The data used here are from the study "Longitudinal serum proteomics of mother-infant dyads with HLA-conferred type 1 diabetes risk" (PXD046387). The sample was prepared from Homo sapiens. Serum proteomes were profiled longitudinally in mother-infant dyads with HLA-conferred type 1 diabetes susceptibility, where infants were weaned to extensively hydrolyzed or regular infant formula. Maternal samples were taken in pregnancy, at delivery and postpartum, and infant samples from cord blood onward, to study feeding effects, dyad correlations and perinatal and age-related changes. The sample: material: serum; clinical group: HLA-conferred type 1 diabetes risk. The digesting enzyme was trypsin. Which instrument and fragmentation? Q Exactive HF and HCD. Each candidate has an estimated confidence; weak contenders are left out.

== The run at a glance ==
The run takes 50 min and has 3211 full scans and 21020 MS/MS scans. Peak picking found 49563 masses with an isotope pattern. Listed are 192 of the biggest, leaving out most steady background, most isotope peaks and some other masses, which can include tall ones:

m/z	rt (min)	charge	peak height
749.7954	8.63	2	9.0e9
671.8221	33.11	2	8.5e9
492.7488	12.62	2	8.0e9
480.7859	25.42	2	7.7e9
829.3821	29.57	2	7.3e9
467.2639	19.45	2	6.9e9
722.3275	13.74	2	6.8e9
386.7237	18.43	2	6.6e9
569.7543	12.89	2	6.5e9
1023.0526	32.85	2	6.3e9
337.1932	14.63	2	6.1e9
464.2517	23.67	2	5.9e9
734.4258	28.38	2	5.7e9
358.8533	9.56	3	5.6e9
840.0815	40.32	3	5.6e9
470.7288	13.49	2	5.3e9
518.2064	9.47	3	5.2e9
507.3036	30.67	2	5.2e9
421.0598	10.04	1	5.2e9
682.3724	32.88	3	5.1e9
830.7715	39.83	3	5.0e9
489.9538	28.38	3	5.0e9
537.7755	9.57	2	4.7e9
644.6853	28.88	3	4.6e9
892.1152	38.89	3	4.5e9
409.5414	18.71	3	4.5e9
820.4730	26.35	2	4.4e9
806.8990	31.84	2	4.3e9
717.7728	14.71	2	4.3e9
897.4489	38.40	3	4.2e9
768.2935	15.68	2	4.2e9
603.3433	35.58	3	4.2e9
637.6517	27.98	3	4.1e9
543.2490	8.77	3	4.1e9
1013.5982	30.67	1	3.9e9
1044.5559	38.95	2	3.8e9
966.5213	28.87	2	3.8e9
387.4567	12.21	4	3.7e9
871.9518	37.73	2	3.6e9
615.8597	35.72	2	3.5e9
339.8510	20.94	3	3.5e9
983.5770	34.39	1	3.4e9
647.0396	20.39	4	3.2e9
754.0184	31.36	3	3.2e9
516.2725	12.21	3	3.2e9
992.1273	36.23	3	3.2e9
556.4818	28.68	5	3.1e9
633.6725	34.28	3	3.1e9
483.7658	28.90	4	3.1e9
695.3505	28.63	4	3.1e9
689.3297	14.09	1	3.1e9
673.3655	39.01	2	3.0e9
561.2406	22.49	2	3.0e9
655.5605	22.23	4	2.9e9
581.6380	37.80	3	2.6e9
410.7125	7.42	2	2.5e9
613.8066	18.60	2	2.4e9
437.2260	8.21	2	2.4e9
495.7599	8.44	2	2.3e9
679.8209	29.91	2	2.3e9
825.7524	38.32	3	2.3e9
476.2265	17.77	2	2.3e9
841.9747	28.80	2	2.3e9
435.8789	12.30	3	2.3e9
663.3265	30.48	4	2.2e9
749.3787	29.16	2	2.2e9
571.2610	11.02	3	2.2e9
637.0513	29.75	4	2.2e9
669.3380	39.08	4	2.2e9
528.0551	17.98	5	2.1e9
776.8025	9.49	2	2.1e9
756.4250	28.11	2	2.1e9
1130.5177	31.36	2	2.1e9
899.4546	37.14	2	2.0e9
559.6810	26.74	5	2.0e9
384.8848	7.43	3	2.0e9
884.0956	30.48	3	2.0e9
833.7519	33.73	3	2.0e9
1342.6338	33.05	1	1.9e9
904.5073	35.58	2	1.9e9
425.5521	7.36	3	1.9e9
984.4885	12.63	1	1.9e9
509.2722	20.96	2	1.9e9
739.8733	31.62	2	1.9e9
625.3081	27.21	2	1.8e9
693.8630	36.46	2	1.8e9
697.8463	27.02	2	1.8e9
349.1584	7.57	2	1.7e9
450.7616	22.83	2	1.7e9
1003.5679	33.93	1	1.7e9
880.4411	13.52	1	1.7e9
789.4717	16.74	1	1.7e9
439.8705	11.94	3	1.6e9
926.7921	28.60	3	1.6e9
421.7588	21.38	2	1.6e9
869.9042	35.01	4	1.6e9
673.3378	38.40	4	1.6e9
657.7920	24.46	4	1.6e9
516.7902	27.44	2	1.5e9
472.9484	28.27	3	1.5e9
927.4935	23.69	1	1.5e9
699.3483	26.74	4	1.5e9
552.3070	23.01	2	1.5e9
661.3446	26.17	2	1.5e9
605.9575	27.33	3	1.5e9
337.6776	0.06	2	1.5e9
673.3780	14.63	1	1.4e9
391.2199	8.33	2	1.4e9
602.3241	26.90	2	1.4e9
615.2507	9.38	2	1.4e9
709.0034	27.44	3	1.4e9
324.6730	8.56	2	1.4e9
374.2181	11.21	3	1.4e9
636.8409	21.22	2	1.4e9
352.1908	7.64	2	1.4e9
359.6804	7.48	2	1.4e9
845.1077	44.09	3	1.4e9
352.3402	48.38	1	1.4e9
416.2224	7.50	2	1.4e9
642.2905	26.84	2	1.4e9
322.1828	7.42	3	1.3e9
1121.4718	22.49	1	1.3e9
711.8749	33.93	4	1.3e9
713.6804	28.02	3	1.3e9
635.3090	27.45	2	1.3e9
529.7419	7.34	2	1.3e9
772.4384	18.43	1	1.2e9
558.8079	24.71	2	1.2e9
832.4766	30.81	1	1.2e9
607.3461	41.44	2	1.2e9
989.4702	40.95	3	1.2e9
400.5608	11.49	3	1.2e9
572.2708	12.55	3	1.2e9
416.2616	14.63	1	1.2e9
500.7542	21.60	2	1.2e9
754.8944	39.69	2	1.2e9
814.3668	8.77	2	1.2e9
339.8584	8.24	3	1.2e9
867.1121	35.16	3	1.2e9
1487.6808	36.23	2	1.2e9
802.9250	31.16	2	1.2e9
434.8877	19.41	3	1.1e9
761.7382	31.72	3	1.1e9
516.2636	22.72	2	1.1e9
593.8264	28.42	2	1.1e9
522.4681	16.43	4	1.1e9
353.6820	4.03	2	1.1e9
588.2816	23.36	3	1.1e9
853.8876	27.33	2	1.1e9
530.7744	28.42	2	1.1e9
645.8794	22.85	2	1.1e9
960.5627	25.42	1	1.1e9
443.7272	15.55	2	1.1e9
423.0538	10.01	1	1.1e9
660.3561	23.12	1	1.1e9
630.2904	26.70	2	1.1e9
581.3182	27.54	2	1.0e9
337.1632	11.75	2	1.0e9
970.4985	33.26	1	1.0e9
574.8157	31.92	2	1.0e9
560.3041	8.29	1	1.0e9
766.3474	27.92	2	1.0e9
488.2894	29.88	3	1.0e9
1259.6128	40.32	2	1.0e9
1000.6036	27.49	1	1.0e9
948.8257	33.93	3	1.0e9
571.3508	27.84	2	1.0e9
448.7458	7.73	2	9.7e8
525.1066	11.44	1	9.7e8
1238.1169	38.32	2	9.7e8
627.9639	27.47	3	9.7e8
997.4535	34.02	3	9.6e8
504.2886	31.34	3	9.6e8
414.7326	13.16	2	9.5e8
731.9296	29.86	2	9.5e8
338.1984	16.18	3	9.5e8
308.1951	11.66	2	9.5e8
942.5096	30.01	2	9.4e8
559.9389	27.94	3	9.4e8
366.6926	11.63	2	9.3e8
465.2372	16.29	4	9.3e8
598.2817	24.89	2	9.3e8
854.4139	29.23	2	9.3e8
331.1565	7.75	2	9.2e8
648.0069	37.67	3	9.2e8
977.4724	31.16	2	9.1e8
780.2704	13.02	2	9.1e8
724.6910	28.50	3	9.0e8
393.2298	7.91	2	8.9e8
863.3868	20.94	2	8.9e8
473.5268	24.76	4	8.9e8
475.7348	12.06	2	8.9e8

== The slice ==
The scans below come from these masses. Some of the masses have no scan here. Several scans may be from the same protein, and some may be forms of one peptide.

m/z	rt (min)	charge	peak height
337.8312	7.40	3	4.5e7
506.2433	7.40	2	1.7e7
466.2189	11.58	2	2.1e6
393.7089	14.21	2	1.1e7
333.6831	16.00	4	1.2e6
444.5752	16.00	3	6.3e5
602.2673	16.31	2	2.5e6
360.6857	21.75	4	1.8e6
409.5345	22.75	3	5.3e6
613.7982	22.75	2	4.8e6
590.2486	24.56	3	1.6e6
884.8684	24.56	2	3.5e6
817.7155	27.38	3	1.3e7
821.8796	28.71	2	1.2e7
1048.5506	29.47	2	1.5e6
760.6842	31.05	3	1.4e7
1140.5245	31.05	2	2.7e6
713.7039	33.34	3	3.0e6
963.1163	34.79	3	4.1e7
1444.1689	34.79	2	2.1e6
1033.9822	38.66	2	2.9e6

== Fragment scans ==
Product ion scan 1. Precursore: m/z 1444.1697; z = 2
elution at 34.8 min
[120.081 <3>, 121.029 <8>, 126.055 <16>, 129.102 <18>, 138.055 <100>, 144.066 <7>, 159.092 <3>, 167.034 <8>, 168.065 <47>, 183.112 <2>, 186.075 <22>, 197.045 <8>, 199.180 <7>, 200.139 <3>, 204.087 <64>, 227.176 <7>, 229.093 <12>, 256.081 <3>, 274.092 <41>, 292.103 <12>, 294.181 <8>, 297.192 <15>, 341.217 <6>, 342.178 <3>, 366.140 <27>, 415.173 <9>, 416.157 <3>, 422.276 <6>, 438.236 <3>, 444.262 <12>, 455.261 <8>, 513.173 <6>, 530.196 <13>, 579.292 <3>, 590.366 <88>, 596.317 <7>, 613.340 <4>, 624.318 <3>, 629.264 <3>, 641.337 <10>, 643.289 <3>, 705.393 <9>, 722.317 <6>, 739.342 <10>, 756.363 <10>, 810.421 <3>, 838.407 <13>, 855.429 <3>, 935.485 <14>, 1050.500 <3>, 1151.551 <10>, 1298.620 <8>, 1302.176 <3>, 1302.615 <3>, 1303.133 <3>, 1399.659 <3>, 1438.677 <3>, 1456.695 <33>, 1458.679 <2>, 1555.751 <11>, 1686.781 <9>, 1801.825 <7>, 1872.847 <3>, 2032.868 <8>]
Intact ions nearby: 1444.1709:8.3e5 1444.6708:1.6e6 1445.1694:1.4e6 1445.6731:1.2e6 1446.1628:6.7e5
Shortlist:
1) LLNNWDVC(cam)ADMVGTFTDTEDPAKFK (99%)
Fragment matches:
imm F 120.08
y1-H2O 129.10
imm W 159.09
a2 199.18
b2 227.18
y2 294.18
internal PAK 297.19
b3 341.22
internal LNN 342.18
internal NNW 415.17
internal NWD 416.16
y3 422.28
b4-NH3 438.24
internal PAKF 444.26
b4 455.26
internal NNWD 530.20
y5 590.37
a5 613.34
b5-NH3 624.32
b5 641.34
y6 705.39
b6-NH3 739.34
b6 756.36
b7-NH3 838.41
b7 855.43
y8 935.49
y9 1050.50
y10 1151.55
y11 1298.62
y12 1399.66
y13-H2O 1438.68
y13 1456.70
y14 1555.75
y15 1686.78
y16 1801.83
y17 1872.85
y18 2032.87

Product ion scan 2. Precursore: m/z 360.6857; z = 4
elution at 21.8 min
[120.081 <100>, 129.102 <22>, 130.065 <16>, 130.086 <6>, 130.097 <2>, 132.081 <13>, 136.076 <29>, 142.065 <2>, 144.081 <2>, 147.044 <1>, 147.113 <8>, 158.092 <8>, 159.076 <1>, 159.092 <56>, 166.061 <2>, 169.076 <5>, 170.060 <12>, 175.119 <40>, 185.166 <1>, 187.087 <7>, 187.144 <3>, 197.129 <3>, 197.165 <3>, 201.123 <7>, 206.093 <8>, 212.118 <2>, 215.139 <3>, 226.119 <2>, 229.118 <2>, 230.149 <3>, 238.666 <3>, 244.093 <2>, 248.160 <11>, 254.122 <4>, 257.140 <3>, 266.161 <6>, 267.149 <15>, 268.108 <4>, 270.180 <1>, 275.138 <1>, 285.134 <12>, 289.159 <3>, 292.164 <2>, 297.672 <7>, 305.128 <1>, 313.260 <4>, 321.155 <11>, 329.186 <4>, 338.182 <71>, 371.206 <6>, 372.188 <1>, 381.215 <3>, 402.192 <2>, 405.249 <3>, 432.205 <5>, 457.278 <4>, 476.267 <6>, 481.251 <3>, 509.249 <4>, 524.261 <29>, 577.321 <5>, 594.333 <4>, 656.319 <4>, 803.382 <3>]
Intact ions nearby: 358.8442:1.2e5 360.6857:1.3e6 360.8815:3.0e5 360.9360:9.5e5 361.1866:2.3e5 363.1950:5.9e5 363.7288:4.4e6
Shortlist:
1) FFHKNEIWYR (98%)
Fragment matches:
imm F 120.08
imm Y 136.08
y1-NH3 158.09
imm W 159.09
y1 175.12
internal NE 244.09
y3-NH3++ 254.12
internal FH-CO 257.14
internal HK 266.16
a2 267.15
internal FH 285.13
y2-NH3 321.16
y2 338.18
internal KNE 372.19
b6++ 402.19
b3 432.21
internal HKNE 509.25
y3 524.26
b6 803.38

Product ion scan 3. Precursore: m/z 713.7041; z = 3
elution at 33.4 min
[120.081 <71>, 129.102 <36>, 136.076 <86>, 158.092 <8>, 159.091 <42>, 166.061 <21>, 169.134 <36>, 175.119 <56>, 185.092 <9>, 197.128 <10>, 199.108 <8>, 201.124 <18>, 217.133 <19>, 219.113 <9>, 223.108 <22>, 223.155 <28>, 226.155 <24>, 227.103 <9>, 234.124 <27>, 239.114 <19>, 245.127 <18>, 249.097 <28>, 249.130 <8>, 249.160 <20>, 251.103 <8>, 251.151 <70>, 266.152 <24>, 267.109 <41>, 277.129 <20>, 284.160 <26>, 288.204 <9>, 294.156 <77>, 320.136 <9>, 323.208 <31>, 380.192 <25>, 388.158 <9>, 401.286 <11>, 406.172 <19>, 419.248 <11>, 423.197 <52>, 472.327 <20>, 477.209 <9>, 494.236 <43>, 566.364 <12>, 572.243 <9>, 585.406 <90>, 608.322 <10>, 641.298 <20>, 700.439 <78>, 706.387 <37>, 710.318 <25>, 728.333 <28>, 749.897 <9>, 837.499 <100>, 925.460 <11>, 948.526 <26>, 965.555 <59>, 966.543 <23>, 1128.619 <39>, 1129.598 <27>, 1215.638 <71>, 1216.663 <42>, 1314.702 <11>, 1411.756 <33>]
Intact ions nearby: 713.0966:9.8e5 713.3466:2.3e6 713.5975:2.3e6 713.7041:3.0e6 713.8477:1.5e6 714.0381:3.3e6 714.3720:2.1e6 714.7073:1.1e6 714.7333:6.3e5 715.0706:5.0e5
Shortlist:
1) (carb)-LHEAFSPVSYQHDLALLR (90%)
Fragment matches:
imm F 120.08
a1 129.10
imm Y 136.08
y1-NH3 158.09
internal PV-CO 169.13
y1 175.12
internal SP 185.09
internal PV 197.13
internal AF 219.11
internal SY-CO 223.11
internal HE-CO 239.11
internal HE-H2O 249.10
internal SY 251.10
internal SPV-H2O 266.15
internal HE 267.11
internal SPV 284.16
y2 288.20
b2 294.16
y3 401.29
y7++ 419.25
b3 423.20
y4 472.33
b4 494.24
y5 585.41
y10++ 608.32
b5 641.30
y6 700.44
y12++ 706.39
b6-H2O 710.32
b6 728.33
y13++ 749.90
y7 837.50
y8-NH3 948.53
y8 965.56
y9 1128.62
y10 1215.64
y11 1314.70
y12 1411.76

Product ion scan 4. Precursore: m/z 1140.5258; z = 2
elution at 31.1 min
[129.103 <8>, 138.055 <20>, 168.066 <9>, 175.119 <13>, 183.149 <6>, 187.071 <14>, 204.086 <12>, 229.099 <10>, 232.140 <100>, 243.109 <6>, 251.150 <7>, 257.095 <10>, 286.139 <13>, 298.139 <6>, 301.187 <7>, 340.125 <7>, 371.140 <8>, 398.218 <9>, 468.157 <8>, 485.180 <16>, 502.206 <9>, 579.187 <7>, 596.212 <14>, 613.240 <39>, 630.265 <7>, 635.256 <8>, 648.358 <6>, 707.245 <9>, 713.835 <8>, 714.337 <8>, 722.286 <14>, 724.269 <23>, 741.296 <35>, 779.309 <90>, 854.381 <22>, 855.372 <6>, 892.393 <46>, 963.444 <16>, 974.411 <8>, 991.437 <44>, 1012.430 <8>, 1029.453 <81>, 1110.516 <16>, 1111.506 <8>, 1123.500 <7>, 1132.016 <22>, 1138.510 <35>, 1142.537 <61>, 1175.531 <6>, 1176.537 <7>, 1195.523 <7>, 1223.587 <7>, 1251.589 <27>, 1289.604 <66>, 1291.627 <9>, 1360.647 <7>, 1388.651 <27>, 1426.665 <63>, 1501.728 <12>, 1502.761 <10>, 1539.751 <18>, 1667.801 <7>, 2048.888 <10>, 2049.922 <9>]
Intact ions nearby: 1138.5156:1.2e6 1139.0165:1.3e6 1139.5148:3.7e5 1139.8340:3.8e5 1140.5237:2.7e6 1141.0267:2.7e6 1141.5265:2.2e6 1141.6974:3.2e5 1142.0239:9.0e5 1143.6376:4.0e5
Shortlist:
1) C(pyrocam)LNNQQLHFLHIGSC(cam)QDGR (75%)
Fragment matches:
y1 175.12
a2 229.10
y2 232.14
internal NQ 243.11
internal LH 251.15
b2 257.10
b3 371.14
internal LHF 398.22
b4-NH3 468.16
b4 485.18
b5-NH3 596.21
b5 613.24
y5 635.26
y12++ 713.84
y12++ 13C 714.34
y6 722.29
b6-NH3 724.27
b6 741.30
y7 779.31
b7 854.38
y8 892.39
a8 963.44
b8-NH3 974.41
b8 991.44
y9-NH3 1012.43
y9 1029.45
a9 1110.52
prec-NH3++ 1132.02
b9 1138.51
y10 1142.54
b10 1251.59
y11 1289.60
b11 1388.65
y12 1426.67
b12 1501.73
y13 1539.75
y14 1667.80
b17 2048.89

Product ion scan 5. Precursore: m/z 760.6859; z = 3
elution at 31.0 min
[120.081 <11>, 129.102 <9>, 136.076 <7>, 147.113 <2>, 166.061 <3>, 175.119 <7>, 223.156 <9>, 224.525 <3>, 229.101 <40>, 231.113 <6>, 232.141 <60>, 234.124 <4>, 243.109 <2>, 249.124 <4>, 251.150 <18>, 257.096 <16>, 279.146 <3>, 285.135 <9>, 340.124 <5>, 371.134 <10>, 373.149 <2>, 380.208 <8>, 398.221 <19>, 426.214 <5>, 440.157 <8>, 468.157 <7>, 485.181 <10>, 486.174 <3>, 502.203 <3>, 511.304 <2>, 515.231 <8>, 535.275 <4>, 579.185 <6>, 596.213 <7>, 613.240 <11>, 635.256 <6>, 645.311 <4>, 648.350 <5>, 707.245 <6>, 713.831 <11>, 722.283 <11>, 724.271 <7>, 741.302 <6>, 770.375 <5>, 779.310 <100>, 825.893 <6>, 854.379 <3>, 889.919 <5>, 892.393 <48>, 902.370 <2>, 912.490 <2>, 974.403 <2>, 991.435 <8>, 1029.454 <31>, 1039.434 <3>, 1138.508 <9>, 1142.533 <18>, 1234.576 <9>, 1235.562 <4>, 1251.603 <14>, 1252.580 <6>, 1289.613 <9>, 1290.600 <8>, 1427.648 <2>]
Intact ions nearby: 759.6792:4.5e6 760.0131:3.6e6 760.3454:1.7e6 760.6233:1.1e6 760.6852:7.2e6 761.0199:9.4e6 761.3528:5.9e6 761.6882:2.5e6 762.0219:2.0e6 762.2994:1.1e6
Shortlist:
1) C(cam)LN(-nh3)NQQLHFLHIGSC(cam)QDGR (25%)
2) C(cam)LNNQ(-nh3)QLHFLHIGSC(cam)QDGR (20%)
3) C(cam)LNNQQ(-nh3)LHFLHIGSC(cam)QDGR (15%)
4) C(cam)LNN(-nh3)QQLHFLHIGSC(cam)QDGR (10%)
The peaks do not settle the modification site.
Fragment matches for the first candidate:
imm F 120.08
y1 175.12
internal LH-CO 223.16
y2 232.14
internal NQ 243.11
internal LH 251.15
internal HF 285.14
internal N(-nh3)NQ 340.12
b3 371.13
internal LHF 398.22
b4-NH3 468.16
b4 485.18
internal LHFL 511.30
y9++ 515.23
internal HFLH 535.28
b5-NH3 596.21
b5 613.24
y5 635.26
y11++ 645.31
y12++ 713.83
y6 722.28
b6-NH3 724.27
b6 741.30
y13++ 770.38
y7 779.31
y14-NH3++ 825.89
b7 854.38
y15-NH3++ 889.92
y8 892.39
b8-NH3 974.40
b8 991.44
y9 1029.45
b9 1138.51
y10 1142.53
b10-NH3 1234.58
b10 1251.60
y11 1289.61

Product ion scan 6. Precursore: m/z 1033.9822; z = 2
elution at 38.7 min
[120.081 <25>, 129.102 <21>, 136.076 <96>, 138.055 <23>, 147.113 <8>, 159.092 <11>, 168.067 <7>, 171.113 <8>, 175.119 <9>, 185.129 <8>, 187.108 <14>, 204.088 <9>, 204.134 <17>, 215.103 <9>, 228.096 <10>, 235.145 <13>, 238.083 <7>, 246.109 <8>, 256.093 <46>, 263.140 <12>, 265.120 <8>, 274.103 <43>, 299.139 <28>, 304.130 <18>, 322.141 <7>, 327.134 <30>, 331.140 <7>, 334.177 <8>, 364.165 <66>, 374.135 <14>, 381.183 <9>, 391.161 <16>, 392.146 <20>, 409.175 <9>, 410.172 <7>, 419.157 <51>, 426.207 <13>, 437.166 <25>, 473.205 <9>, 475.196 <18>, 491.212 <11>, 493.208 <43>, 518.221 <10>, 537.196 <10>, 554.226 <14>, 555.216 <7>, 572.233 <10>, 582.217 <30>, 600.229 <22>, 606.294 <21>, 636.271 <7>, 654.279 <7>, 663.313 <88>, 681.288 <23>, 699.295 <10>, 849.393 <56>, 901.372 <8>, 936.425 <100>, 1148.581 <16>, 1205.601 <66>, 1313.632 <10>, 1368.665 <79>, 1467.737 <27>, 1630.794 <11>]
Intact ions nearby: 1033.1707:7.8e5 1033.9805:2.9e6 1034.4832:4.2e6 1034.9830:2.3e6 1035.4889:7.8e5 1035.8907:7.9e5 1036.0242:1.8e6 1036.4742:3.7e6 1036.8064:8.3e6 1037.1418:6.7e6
Shortlist:
1) DGTYYVYGIVSWGLEC(cam)GK (99%)
Fragment matches:
y1-H2O 129.10
imm Y 136.08
y1 147.11
imm W 159.09
internal GI 171.11
y2-NH3 187.11
y2 204.13
internal YV-CO 235.15
a3 246.11
b3-H2O 256.09
internal YV 263.14
internal TY 265.12
b3 274.10
internal YY-CO 299.14
internal GTY-H2O 304.13
internal GTY 322.14
internal YY 327.13
internal SWG 331.14
internal YGI 334.18
y3 364.17
a4 409.18
b4-H2O 419.16
b4 437.17
y4-H2O 475.20
y4 493.21
a5 572.23
b5-H2O 582.22
b5 600.23
y5 606.29
y6 663.31
b6-H2O 681.29
b6 699.30
y7 849.39
b8-H2O 901.37
y8 936.43
y10 1148.58
y11 1205.60
y12 1368.67
y13 1467.74
y14 1630.79

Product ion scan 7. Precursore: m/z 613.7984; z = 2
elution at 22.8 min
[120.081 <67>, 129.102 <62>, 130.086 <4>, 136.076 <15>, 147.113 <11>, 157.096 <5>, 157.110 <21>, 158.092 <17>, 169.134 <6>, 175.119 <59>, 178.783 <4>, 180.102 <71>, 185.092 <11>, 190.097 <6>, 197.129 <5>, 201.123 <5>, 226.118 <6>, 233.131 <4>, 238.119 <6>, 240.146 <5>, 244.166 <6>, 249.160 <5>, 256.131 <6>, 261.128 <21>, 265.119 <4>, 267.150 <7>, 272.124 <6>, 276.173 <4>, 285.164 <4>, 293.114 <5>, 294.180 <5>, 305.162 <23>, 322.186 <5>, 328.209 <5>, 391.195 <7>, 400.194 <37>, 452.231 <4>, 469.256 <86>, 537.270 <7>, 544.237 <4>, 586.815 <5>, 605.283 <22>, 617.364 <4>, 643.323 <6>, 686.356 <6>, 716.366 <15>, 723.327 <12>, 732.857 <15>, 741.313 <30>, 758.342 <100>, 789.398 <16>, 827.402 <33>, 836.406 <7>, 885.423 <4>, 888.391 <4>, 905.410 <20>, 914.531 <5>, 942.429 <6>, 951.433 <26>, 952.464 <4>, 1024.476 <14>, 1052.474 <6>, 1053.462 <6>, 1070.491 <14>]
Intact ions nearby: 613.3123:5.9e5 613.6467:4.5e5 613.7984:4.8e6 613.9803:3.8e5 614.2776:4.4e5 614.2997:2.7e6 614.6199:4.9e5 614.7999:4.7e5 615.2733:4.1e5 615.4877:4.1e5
Shortlist:
1) RQDGSVDFFR (99%)
Fragment matches:
imm F 120.08
y1-H2O 157.11
y1-NH3 158.09
y1 175.12
b2 285.16
y2-NH3 305.16
y2 322.19
b3 400.19
y3-NH3 452.23
y3 469.26
prec-NH3++ 605.28
b6 643.32
b7-NH3 741.31
b7 758.34
y7 827.40
b8-NH3 888.39
b8 905.41
y8 942.43
a9 1024.48
b9 1052.47
y9-NH3 1053.46
y9 1070.49

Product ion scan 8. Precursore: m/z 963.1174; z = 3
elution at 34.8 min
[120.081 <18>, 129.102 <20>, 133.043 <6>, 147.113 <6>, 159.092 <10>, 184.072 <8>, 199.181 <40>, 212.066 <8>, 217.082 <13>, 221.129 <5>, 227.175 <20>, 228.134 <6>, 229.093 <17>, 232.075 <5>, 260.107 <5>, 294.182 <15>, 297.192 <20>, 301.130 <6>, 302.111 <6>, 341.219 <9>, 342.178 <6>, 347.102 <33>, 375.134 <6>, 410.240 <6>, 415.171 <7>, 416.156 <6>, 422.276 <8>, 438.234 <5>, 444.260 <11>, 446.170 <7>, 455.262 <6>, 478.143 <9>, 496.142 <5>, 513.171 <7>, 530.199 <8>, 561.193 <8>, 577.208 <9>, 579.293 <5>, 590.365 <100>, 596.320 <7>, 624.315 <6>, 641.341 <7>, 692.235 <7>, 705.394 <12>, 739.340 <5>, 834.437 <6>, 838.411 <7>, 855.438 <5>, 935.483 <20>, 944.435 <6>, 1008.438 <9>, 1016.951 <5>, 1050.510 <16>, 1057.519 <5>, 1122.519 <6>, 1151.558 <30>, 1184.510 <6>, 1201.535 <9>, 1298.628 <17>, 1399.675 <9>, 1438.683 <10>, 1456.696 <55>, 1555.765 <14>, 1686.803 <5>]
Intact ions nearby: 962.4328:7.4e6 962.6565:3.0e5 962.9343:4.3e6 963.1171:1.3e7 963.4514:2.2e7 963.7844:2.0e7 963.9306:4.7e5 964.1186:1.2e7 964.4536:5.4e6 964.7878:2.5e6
Same neutral mass as scan 1, at another charge and at about the same time. Shared peaks include scan 1's y8, y9, y10, y11, y12, y13, y14 and y15.
Shortlist:
1) LLNNWDVC(cam)ADMVGTFTDTEDPAKFK (99%)
Fragment matches:
imm F 120.08
y1-H2O 129.10
imm C(cam) 133.04
y1 147.11
imm W 159.09
a2 199.18
internal TD 217.08
b2 227.18
internal LN 228.13
internal NN 229.09
internal C(cam)A 232.08
internal VC(cam) 260.11
y2 294.18
internal PAK 297.19
internal NW 301.13
internal WD 302.11
b3 341.22
internal LNN 342.18
internal C(cam)AD 347.10
internal DVC(cam) 375.13
internal NNW 415.17
internal NWD 416.16
y3 422.28
b4-NH3 438.23
internal PAKF 444.26
internal DVC(cam)A 446.17
b4 455.26
internal C(cam)ADM 478.14
internal NNWD 530.20
y5 590.37
b5-NH3 624.32
b5 641.34
y6 705.39
b6-NH3 739.34
y7 834.44
b7-NH3 838.41
b7 855.44
y8 935.48
y18-NH3++ 1008.44
y18++ 1016.95
y9 1050.51
y10 1151.56
b10-NH3 1184.51
b10 1201.54
y11 1298.63
y12 1399.68
y13-H2O 1438.68
y13 1456.70
y14 1555.77
y15 1686.80

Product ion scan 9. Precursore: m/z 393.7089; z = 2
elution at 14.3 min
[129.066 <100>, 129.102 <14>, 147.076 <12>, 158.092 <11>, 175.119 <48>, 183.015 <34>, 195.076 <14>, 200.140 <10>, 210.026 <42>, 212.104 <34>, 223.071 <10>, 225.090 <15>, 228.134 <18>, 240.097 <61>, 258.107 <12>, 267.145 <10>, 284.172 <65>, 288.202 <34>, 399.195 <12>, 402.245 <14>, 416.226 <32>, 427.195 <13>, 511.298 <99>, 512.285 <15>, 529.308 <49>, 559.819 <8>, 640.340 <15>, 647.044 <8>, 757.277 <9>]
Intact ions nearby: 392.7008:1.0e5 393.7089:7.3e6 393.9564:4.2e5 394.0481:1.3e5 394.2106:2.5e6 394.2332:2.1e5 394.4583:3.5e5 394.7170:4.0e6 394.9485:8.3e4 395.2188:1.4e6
Shortlist:
1) AGEPSGLR (50%)
Fragment matches:
b2 129.07
y1-NH3 158.09
y1 175.12
b3-H2O 240.10
b3 258.11
y2 288.20
y5-H2O 511.30
y5-NH3 512.29
y5 529.31
y6-H2O 640.34

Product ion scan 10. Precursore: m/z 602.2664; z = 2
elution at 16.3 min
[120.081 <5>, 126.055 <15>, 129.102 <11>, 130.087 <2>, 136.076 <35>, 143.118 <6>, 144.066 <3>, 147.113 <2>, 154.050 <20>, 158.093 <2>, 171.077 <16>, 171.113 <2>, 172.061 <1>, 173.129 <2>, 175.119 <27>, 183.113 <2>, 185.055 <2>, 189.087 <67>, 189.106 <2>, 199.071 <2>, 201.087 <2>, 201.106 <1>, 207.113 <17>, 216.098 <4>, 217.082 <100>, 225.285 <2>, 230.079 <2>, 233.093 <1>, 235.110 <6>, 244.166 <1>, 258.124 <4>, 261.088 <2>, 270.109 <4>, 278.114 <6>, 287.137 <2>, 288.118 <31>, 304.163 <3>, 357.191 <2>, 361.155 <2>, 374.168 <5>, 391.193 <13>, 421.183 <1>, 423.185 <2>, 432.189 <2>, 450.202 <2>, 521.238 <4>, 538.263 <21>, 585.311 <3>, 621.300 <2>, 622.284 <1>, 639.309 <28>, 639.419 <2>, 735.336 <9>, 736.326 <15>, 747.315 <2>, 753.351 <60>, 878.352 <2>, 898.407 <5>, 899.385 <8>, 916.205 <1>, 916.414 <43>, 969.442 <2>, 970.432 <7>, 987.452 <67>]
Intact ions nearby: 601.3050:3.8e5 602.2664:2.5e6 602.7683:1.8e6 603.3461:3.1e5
Shortlist:
1) SEAYNTFSER (99%)
Fragment matches:
imm F 120.08
imm Y 136.08
y1-NH3 158.09
y1 175.12
a2 189.09
b2-H2O 199.07
internal EA 201.09
internal NT 216.10
b2 217.08
b3-H2O 270.11
internal YN 278.11
y2-NH3 287.14
b3 288.12
y2 304.16
y3-NH3 374.17
y3 391.19
y7-NH3++ 450.20
y4-NH3 521.24
y4 538.26
y5-H2O 621.30
y5-NH3 622.28
y5 639.31
y6-H2O 735.34
y6-NH3 736.33
y6 753.35
y7-H2O 898.41
y7-NH3 899.39
y7 916.41
y8-H2O 969.44
y8-NH3 970.43
y8 987.45

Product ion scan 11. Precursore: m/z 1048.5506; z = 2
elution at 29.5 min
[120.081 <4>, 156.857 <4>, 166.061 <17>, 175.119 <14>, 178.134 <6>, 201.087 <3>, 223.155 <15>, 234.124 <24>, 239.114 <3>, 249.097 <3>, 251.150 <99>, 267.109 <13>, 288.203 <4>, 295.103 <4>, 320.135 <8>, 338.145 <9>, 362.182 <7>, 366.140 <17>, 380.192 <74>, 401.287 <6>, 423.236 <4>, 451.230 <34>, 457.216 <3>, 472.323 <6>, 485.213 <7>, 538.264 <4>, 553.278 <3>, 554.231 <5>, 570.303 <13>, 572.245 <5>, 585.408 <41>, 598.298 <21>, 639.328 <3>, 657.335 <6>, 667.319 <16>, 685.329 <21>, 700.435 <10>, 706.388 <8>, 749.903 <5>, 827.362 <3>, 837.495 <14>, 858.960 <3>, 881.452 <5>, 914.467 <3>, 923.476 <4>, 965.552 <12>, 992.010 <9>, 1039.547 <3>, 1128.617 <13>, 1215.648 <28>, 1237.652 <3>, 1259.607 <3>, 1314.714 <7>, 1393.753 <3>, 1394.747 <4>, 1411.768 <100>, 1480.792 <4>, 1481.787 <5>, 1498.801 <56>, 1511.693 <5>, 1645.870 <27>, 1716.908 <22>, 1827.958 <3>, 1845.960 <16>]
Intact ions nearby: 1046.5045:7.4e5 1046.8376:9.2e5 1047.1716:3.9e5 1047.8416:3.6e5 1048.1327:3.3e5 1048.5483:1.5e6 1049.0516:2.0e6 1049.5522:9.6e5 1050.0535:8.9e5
Compared with scan 3, this peptide measures about 43.00 Da lighter. The peaks in common include scan 3's y7, y8, y9, y10, y11, y12, y12++ and y13++. Shifted by that mass: scan 3's b2 to 251.15, b3 to 380.19, b4 to 451.23, b5 to 598.30, b6 to 685.33.
Shortlist:
1) LHEAFSPVSYQHDLALLR (99%)
Fragment matches:
imm F 120.08
y1 175.12
internal EA 201.09
a2 223.16
internal HE-CO 239.11
internal HE-H2O 249.10
b2 251.15
internal HE 267.11
y2 288.20
internal HEA-H2O 320.14
internal HEA 338.15
b3-H2O 362.18
b3 380.19
y3 401.29
a4 423.24
b4 451.23
y4 472.32
internal HEAF 485.21
a5 570.30
y5 585.41
b5 598.30
a6 657.34
b6-H2O 667.32
b6 685.33
y6 700.44
y12++ 706.39
y13++ 749.90
y7 837.50
y15++ 858.96
b8 881.45
y16-H2O++ 914.47
y16++ 923.48
y8 965.55
y17++ 992.01
prec-H2O++ 1039.55
y9 1128.62
y10 1215.65
b11 1259.61
y11 1314.71
y12-H2O 1393.75
y12-NH3 1394.75
y12 1411.77
y13-H2O 1480.79
y13-NH3 1481.79
y13 1498.80
b13 1511.69
y14 1645.87
y15 1716.91
y16 1845.96

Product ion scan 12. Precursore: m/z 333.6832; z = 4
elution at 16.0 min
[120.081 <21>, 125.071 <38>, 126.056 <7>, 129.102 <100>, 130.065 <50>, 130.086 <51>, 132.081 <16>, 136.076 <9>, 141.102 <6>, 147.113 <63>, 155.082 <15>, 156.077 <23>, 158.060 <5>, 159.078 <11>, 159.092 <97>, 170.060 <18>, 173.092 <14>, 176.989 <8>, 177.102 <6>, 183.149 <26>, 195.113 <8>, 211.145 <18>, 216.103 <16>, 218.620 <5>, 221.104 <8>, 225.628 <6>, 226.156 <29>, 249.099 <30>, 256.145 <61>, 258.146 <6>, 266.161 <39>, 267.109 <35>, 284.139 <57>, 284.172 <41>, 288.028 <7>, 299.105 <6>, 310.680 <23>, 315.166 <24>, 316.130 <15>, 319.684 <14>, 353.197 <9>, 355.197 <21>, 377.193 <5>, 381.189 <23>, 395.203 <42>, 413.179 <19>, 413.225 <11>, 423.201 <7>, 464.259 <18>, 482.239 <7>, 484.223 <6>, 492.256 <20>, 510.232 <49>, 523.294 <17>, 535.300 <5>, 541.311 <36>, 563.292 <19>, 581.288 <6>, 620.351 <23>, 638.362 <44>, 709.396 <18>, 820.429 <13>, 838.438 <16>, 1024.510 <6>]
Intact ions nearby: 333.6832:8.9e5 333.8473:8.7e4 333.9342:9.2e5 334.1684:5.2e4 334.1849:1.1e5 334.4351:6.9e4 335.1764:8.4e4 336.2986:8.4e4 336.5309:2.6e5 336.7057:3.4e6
Shortlist:
1) IPPWEAPKEHK (99%)
Fragment matches:
y1-H2O 129.10
y1-NH3 130.09
y1 147.11
imm W 159.09
a2 183.15
b2 211.15
y2-H2O 266.16
y2 284.17
y5-H2O++ 310.68
y5++ 319.68
y6++ 355.20
internal PPW 381.19
y3-H2O 395.20
internal PWE 413.18
internal PKEH 492.26
internal PPWE 510.23
y4-H2O 523.29
y4 541.31
y5-H2O 620.35
y5 638.36
y6 709.40
y7-H2O 820.43
y7 838.44
y8 1024.51

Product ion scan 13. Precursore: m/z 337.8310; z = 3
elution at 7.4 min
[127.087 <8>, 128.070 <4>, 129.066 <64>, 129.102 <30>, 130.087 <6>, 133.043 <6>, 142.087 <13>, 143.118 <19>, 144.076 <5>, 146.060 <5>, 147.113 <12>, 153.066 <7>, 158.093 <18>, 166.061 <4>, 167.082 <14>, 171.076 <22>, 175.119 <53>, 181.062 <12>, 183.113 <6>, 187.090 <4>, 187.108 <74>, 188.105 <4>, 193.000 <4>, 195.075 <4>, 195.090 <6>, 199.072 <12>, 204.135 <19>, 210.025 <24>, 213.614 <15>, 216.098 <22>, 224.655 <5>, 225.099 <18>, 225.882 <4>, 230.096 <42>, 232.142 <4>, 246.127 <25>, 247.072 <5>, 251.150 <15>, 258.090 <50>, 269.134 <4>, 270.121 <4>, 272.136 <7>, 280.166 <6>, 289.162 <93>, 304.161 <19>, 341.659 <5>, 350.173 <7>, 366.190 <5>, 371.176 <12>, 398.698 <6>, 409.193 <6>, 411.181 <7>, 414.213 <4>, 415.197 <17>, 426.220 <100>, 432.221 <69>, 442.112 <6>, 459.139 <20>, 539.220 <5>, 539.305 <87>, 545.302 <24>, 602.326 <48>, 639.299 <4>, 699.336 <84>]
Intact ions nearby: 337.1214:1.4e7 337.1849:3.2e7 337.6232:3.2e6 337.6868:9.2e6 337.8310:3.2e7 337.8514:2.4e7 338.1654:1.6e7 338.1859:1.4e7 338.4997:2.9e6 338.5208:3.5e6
Shortlist:
1) TNPC(cam)LHGGR (99%)
Fragment matches:
imm C(cam) 133.04
y1-NH3 158.09
y1 175.12
a2 188.11
b2-NH3 199.07
y4++ 213.61
b2 216.10
y2 232.14
y3-NH3 272.14
y3 289.16
y6-NH3++ 341.66
y6++ 350.17
internal PC(cam)L 371.18
y7++ 398.70
y4-NH3 409.19
internal C(cam)LH 411.18
y4 426.22
y5 539.31
y6 699.34

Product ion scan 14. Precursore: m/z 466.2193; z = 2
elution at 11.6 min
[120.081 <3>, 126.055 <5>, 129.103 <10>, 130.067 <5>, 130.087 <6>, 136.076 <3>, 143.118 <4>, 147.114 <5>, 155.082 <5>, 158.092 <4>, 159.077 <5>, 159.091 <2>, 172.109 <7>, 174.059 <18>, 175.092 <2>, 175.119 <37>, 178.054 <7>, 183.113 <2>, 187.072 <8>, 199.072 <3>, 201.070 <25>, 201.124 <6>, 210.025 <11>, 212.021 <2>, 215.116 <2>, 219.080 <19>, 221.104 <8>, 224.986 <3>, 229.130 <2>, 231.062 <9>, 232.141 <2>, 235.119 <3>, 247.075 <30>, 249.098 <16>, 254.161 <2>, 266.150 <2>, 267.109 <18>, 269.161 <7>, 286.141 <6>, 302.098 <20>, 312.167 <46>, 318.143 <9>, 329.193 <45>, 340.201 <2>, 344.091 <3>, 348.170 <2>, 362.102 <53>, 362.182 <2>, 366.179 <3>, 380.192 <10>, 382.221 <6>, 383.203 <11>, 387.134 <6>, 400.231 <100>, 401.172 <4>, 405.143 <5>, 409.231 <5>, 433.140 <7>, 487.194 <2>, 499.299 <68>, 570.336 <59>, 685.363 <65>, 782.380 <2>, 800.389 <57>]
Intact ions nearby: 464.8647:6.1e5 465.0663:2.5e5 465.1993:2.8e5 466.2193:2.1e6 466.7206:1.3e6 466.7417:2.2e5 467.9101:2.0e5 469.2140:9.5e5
Shortlist:
1) MDDAVAPGR (99%)
Fragment matches:
internal PG 155.08
y1-NH3 158.09
internal DA-CO 159.08
y1 175.12
internal DA 187.07
y2-NH3 215.12
a2 219.08
internal DD 231.06
y2 232.14
b2 247.08
internal DAV 286.14
internal DDA 302.10
y3-NH3 312.17
y3 329.19
b3-H2O 344.09
b3 362.10
y4-H2O 382.22
y4-NH3 383.20
y4 400.23
a4 405.14
b4 433.14
y5 499.30
y6 570.34
y7 685.36
y8-H2O 782.38
y8 800.39

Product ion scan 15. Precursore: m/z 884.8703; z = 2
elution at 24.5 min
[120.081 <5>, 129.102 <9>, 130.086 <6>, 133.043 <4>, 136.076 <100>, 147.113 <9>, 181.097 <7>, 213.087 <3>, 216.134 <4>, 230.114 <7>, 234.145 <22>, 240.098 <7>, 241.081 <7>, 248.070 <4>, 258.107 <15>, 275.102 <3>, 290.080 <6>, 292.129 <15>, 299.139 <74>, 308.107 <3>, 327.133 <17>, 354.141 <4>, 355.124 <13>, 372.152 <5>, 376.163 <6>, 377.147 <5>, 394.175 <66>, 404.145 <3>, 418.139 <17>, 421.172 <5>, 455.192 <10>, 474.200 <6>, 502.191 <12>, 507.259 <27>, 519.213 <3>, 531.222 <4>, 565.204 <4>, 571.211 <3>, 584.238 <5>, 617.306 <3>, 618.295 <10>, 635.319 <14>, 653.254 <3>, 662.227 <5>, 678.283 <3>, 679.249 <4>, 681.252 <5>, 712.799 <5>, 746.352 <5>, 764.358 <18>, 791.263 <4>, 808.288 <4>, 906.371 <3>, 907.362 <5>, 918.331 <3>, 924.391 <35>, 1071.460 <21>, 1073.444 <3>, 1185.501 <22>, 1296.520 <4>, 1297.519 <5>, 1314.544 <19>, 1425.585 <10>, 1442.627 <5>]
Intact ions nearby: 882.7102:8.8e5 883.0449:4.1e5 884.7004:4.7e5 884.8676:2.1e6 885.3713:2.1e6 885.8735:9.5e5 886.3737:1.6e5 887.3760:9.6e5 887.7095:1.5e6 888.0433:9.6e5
Shortlist:
1) YYQENFC(cam)EQIC(cam)SK (99%)
Fragment matches:
imm F 120.08
y1-H2O 129.10
y1-NH3 130.09
imm C(cam) 133.04
imm Y 136.08
y1 147.11
y2-H2O 216.13
internal QE-CO 230.11
y2 234.15
internal QE-H2O 240.10
internal C(cam)S 248.07
internal QE 258.11
internal C(cam)E 290.08
internal YQ 292.13
a2 299.14
internal FC(cam) 308.11
b2 327.13
internal QEN-H2O 354.14
internal QEN 372.15
y3-H2O 376.16
y3-NH3 377.15
y3 394.18
internal C(cam)EQ 418.14
internal YQE 421.17
b3 455.19
y4 507.26
internal C(cam)EQI 531.22
internal FC(cam)EQ 565.20
b4 584.24
y5-H2O 617.31
y5-NH3 618.30
y5 635.32
b5-NH3 681.25
y11-H2O++ 712.80
y6-H2O 746.35
y6 764.36
y7-NH3 907.36
y7 924.39
y8 1071.46
y9 1185.50
y10-NH3 1297.52
y10 1314.54
y11-NH3 1425.59

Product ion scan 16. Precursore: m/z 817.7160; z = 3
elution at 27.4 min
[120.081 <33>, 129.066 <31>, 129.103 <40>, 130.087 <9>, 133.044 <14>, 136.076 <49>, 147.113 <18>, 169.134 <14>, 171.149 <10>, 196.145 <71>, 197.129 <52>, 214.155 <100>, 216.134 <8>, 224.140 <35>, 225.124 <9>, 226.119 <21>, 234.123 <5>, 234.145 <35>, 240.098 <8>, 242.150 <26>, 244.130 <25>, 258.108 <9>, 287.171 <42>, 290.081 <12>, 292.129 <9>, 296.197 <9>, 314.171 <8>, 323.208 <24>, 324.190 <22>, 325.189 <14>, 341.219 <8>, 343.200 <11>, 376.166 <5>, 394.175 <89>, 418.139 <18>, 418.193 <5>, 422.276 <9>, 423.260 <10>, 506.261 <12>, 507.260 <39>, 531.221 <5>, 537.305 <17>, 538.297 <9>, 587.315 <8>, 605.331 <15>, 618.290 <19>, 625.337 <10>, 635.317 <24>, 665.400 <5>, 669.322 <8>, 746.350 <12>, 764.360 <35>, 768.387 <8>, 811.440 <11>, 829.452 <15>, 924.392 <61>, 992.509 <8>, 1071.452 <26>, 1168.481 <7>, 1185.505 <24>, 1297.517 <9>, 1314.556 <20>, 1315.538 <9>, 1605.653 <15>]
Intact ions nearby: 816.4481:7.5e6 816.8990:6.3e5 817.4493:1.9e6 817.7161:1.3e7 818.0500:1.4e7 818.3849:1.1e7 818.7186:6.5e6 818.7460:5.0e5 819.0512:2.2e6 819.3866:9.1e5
Relative to scan 15, the neutral mass is about 682.40 Da heavier. Shared peaks include scan 15's y3, y4, y5, y6, y7, y8, y9 and y10.
Shortlist:
1) QIVVDKYYQENFC(cam)EQIC(cam)SK (99%)
Fragment matches:
imm F 120.08
y1-H2O 129.10
y1-NH3 130.09
imm C(cam) 133.04
imm Y 136.08
y1 147.11
a2 214.16
y2-H2O 216.13
b2-H2O 224.14
b2-NH3 225.12
y2 234.15
internal QE-H2O 240.10
b2 242.15
internal DK 244.13
internal QE 258.11
internal C(cam)E 290.08
internal YQ 292.13
internal VVD 314.17
b3-H2O 323.21
b3-NH3 324.19
b3 341.22
internal VDK 343.20
y3-H2O 376.17
y3 394.18
internal C(cam)EQ 418.14
b4-H2O 422.28
b4-NH3 423.26
internal VDKY 506.26
y4 507.26
internal C(cam)EQI 531.22
b5-H2O 537.31
y5-NH3 618.29
y5 635.32
b6-H2O 665.40
y6-H2O 746.35
y6 764.36
b7-NH3 829.45
y7 924.39
b8-NH3 992.51
y8 1071.45
y9-NH3 1168.48
y9 1185.51
y10-NH3 1297.52
y10 1314.56

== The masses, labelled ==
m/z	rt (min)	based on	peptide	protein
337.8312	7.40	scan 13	TNPC(cam)LHGGR	F12
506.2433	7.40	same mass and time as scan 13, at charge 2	TNPC(cam)LHGGR	F12
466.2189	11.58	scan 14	MDDAVAPGR	F5
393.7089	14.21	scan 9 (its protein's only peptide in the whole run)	AGEPSGLR (uncertain)	COPZ2, if the peptide is right (rests on one peptide)
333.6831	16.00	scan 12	IPPWEAPKEHK	F12
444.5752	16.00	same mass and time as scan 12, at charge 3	IPPWEAPKEHK	F12
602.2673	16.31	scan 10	SEAYNTFSER	F5
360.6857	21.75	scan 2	FFHKNEIWYR	F12
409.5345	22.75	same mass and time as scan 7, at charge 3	RQDGSVDFFR	FCN3
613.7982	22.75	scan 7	RQDGSVDFFR	FCN3
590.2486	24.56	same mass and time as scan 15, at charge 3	YYQENFC(cam)EQIC(cam)SK	C6
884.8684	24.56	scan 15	YYQENFC(cam)EQIC(cam)SK	C6
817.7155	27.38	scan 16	QIVVDKYYQENFC(cam)EQIC(cam)SK	C6
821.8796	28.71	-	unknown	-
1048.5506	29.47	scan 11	LHEAFSPVSYQHDLALLR	F12
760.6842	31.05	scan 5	C(cam)LN(-nh3)NQQLHFLHIGSC(cam)QDGR (only a guess)	C6, if the peptide is right
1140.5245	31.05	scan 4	C(pyrocam)LNNQQLHFLHIGSC(cam)QDGR (uncertain)	C6, if the peptide is right
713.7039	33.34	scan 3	(carb)-LHEAFSPVSYQHDLALLR	F12
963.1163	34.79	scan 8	LLNNWDVC(cam)ADMVGTFTDTEDPAKFK	RBP4
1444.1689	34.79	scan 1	LLNNWDVC(cam)ADMVGTFTDTEDPAKFK	RBP4
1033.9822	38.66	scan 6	DGTYYVYGIVSWGLEC(cam)GK	HABP2

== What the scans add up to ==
- Scans 2, 3, 11, 12 and 13: 4 peptides of Coagulation factor XII (F12, P00748). These scans cover residues 20-30, 143-152, 180-188 and 449-466 of its 615 residues.
- Scans 10 and 14: 2 peptides of Coagulation factor V (F5, P12259). These scans cover residues 138-146 and 1053-1062 of its 2224 residues.
- Scans 15 and 16: 2 peptides of Complement component C6 (C6, P13671). These scans cover residues 49-67 of its 934 residues. Scans 4 and 5 may belong here too.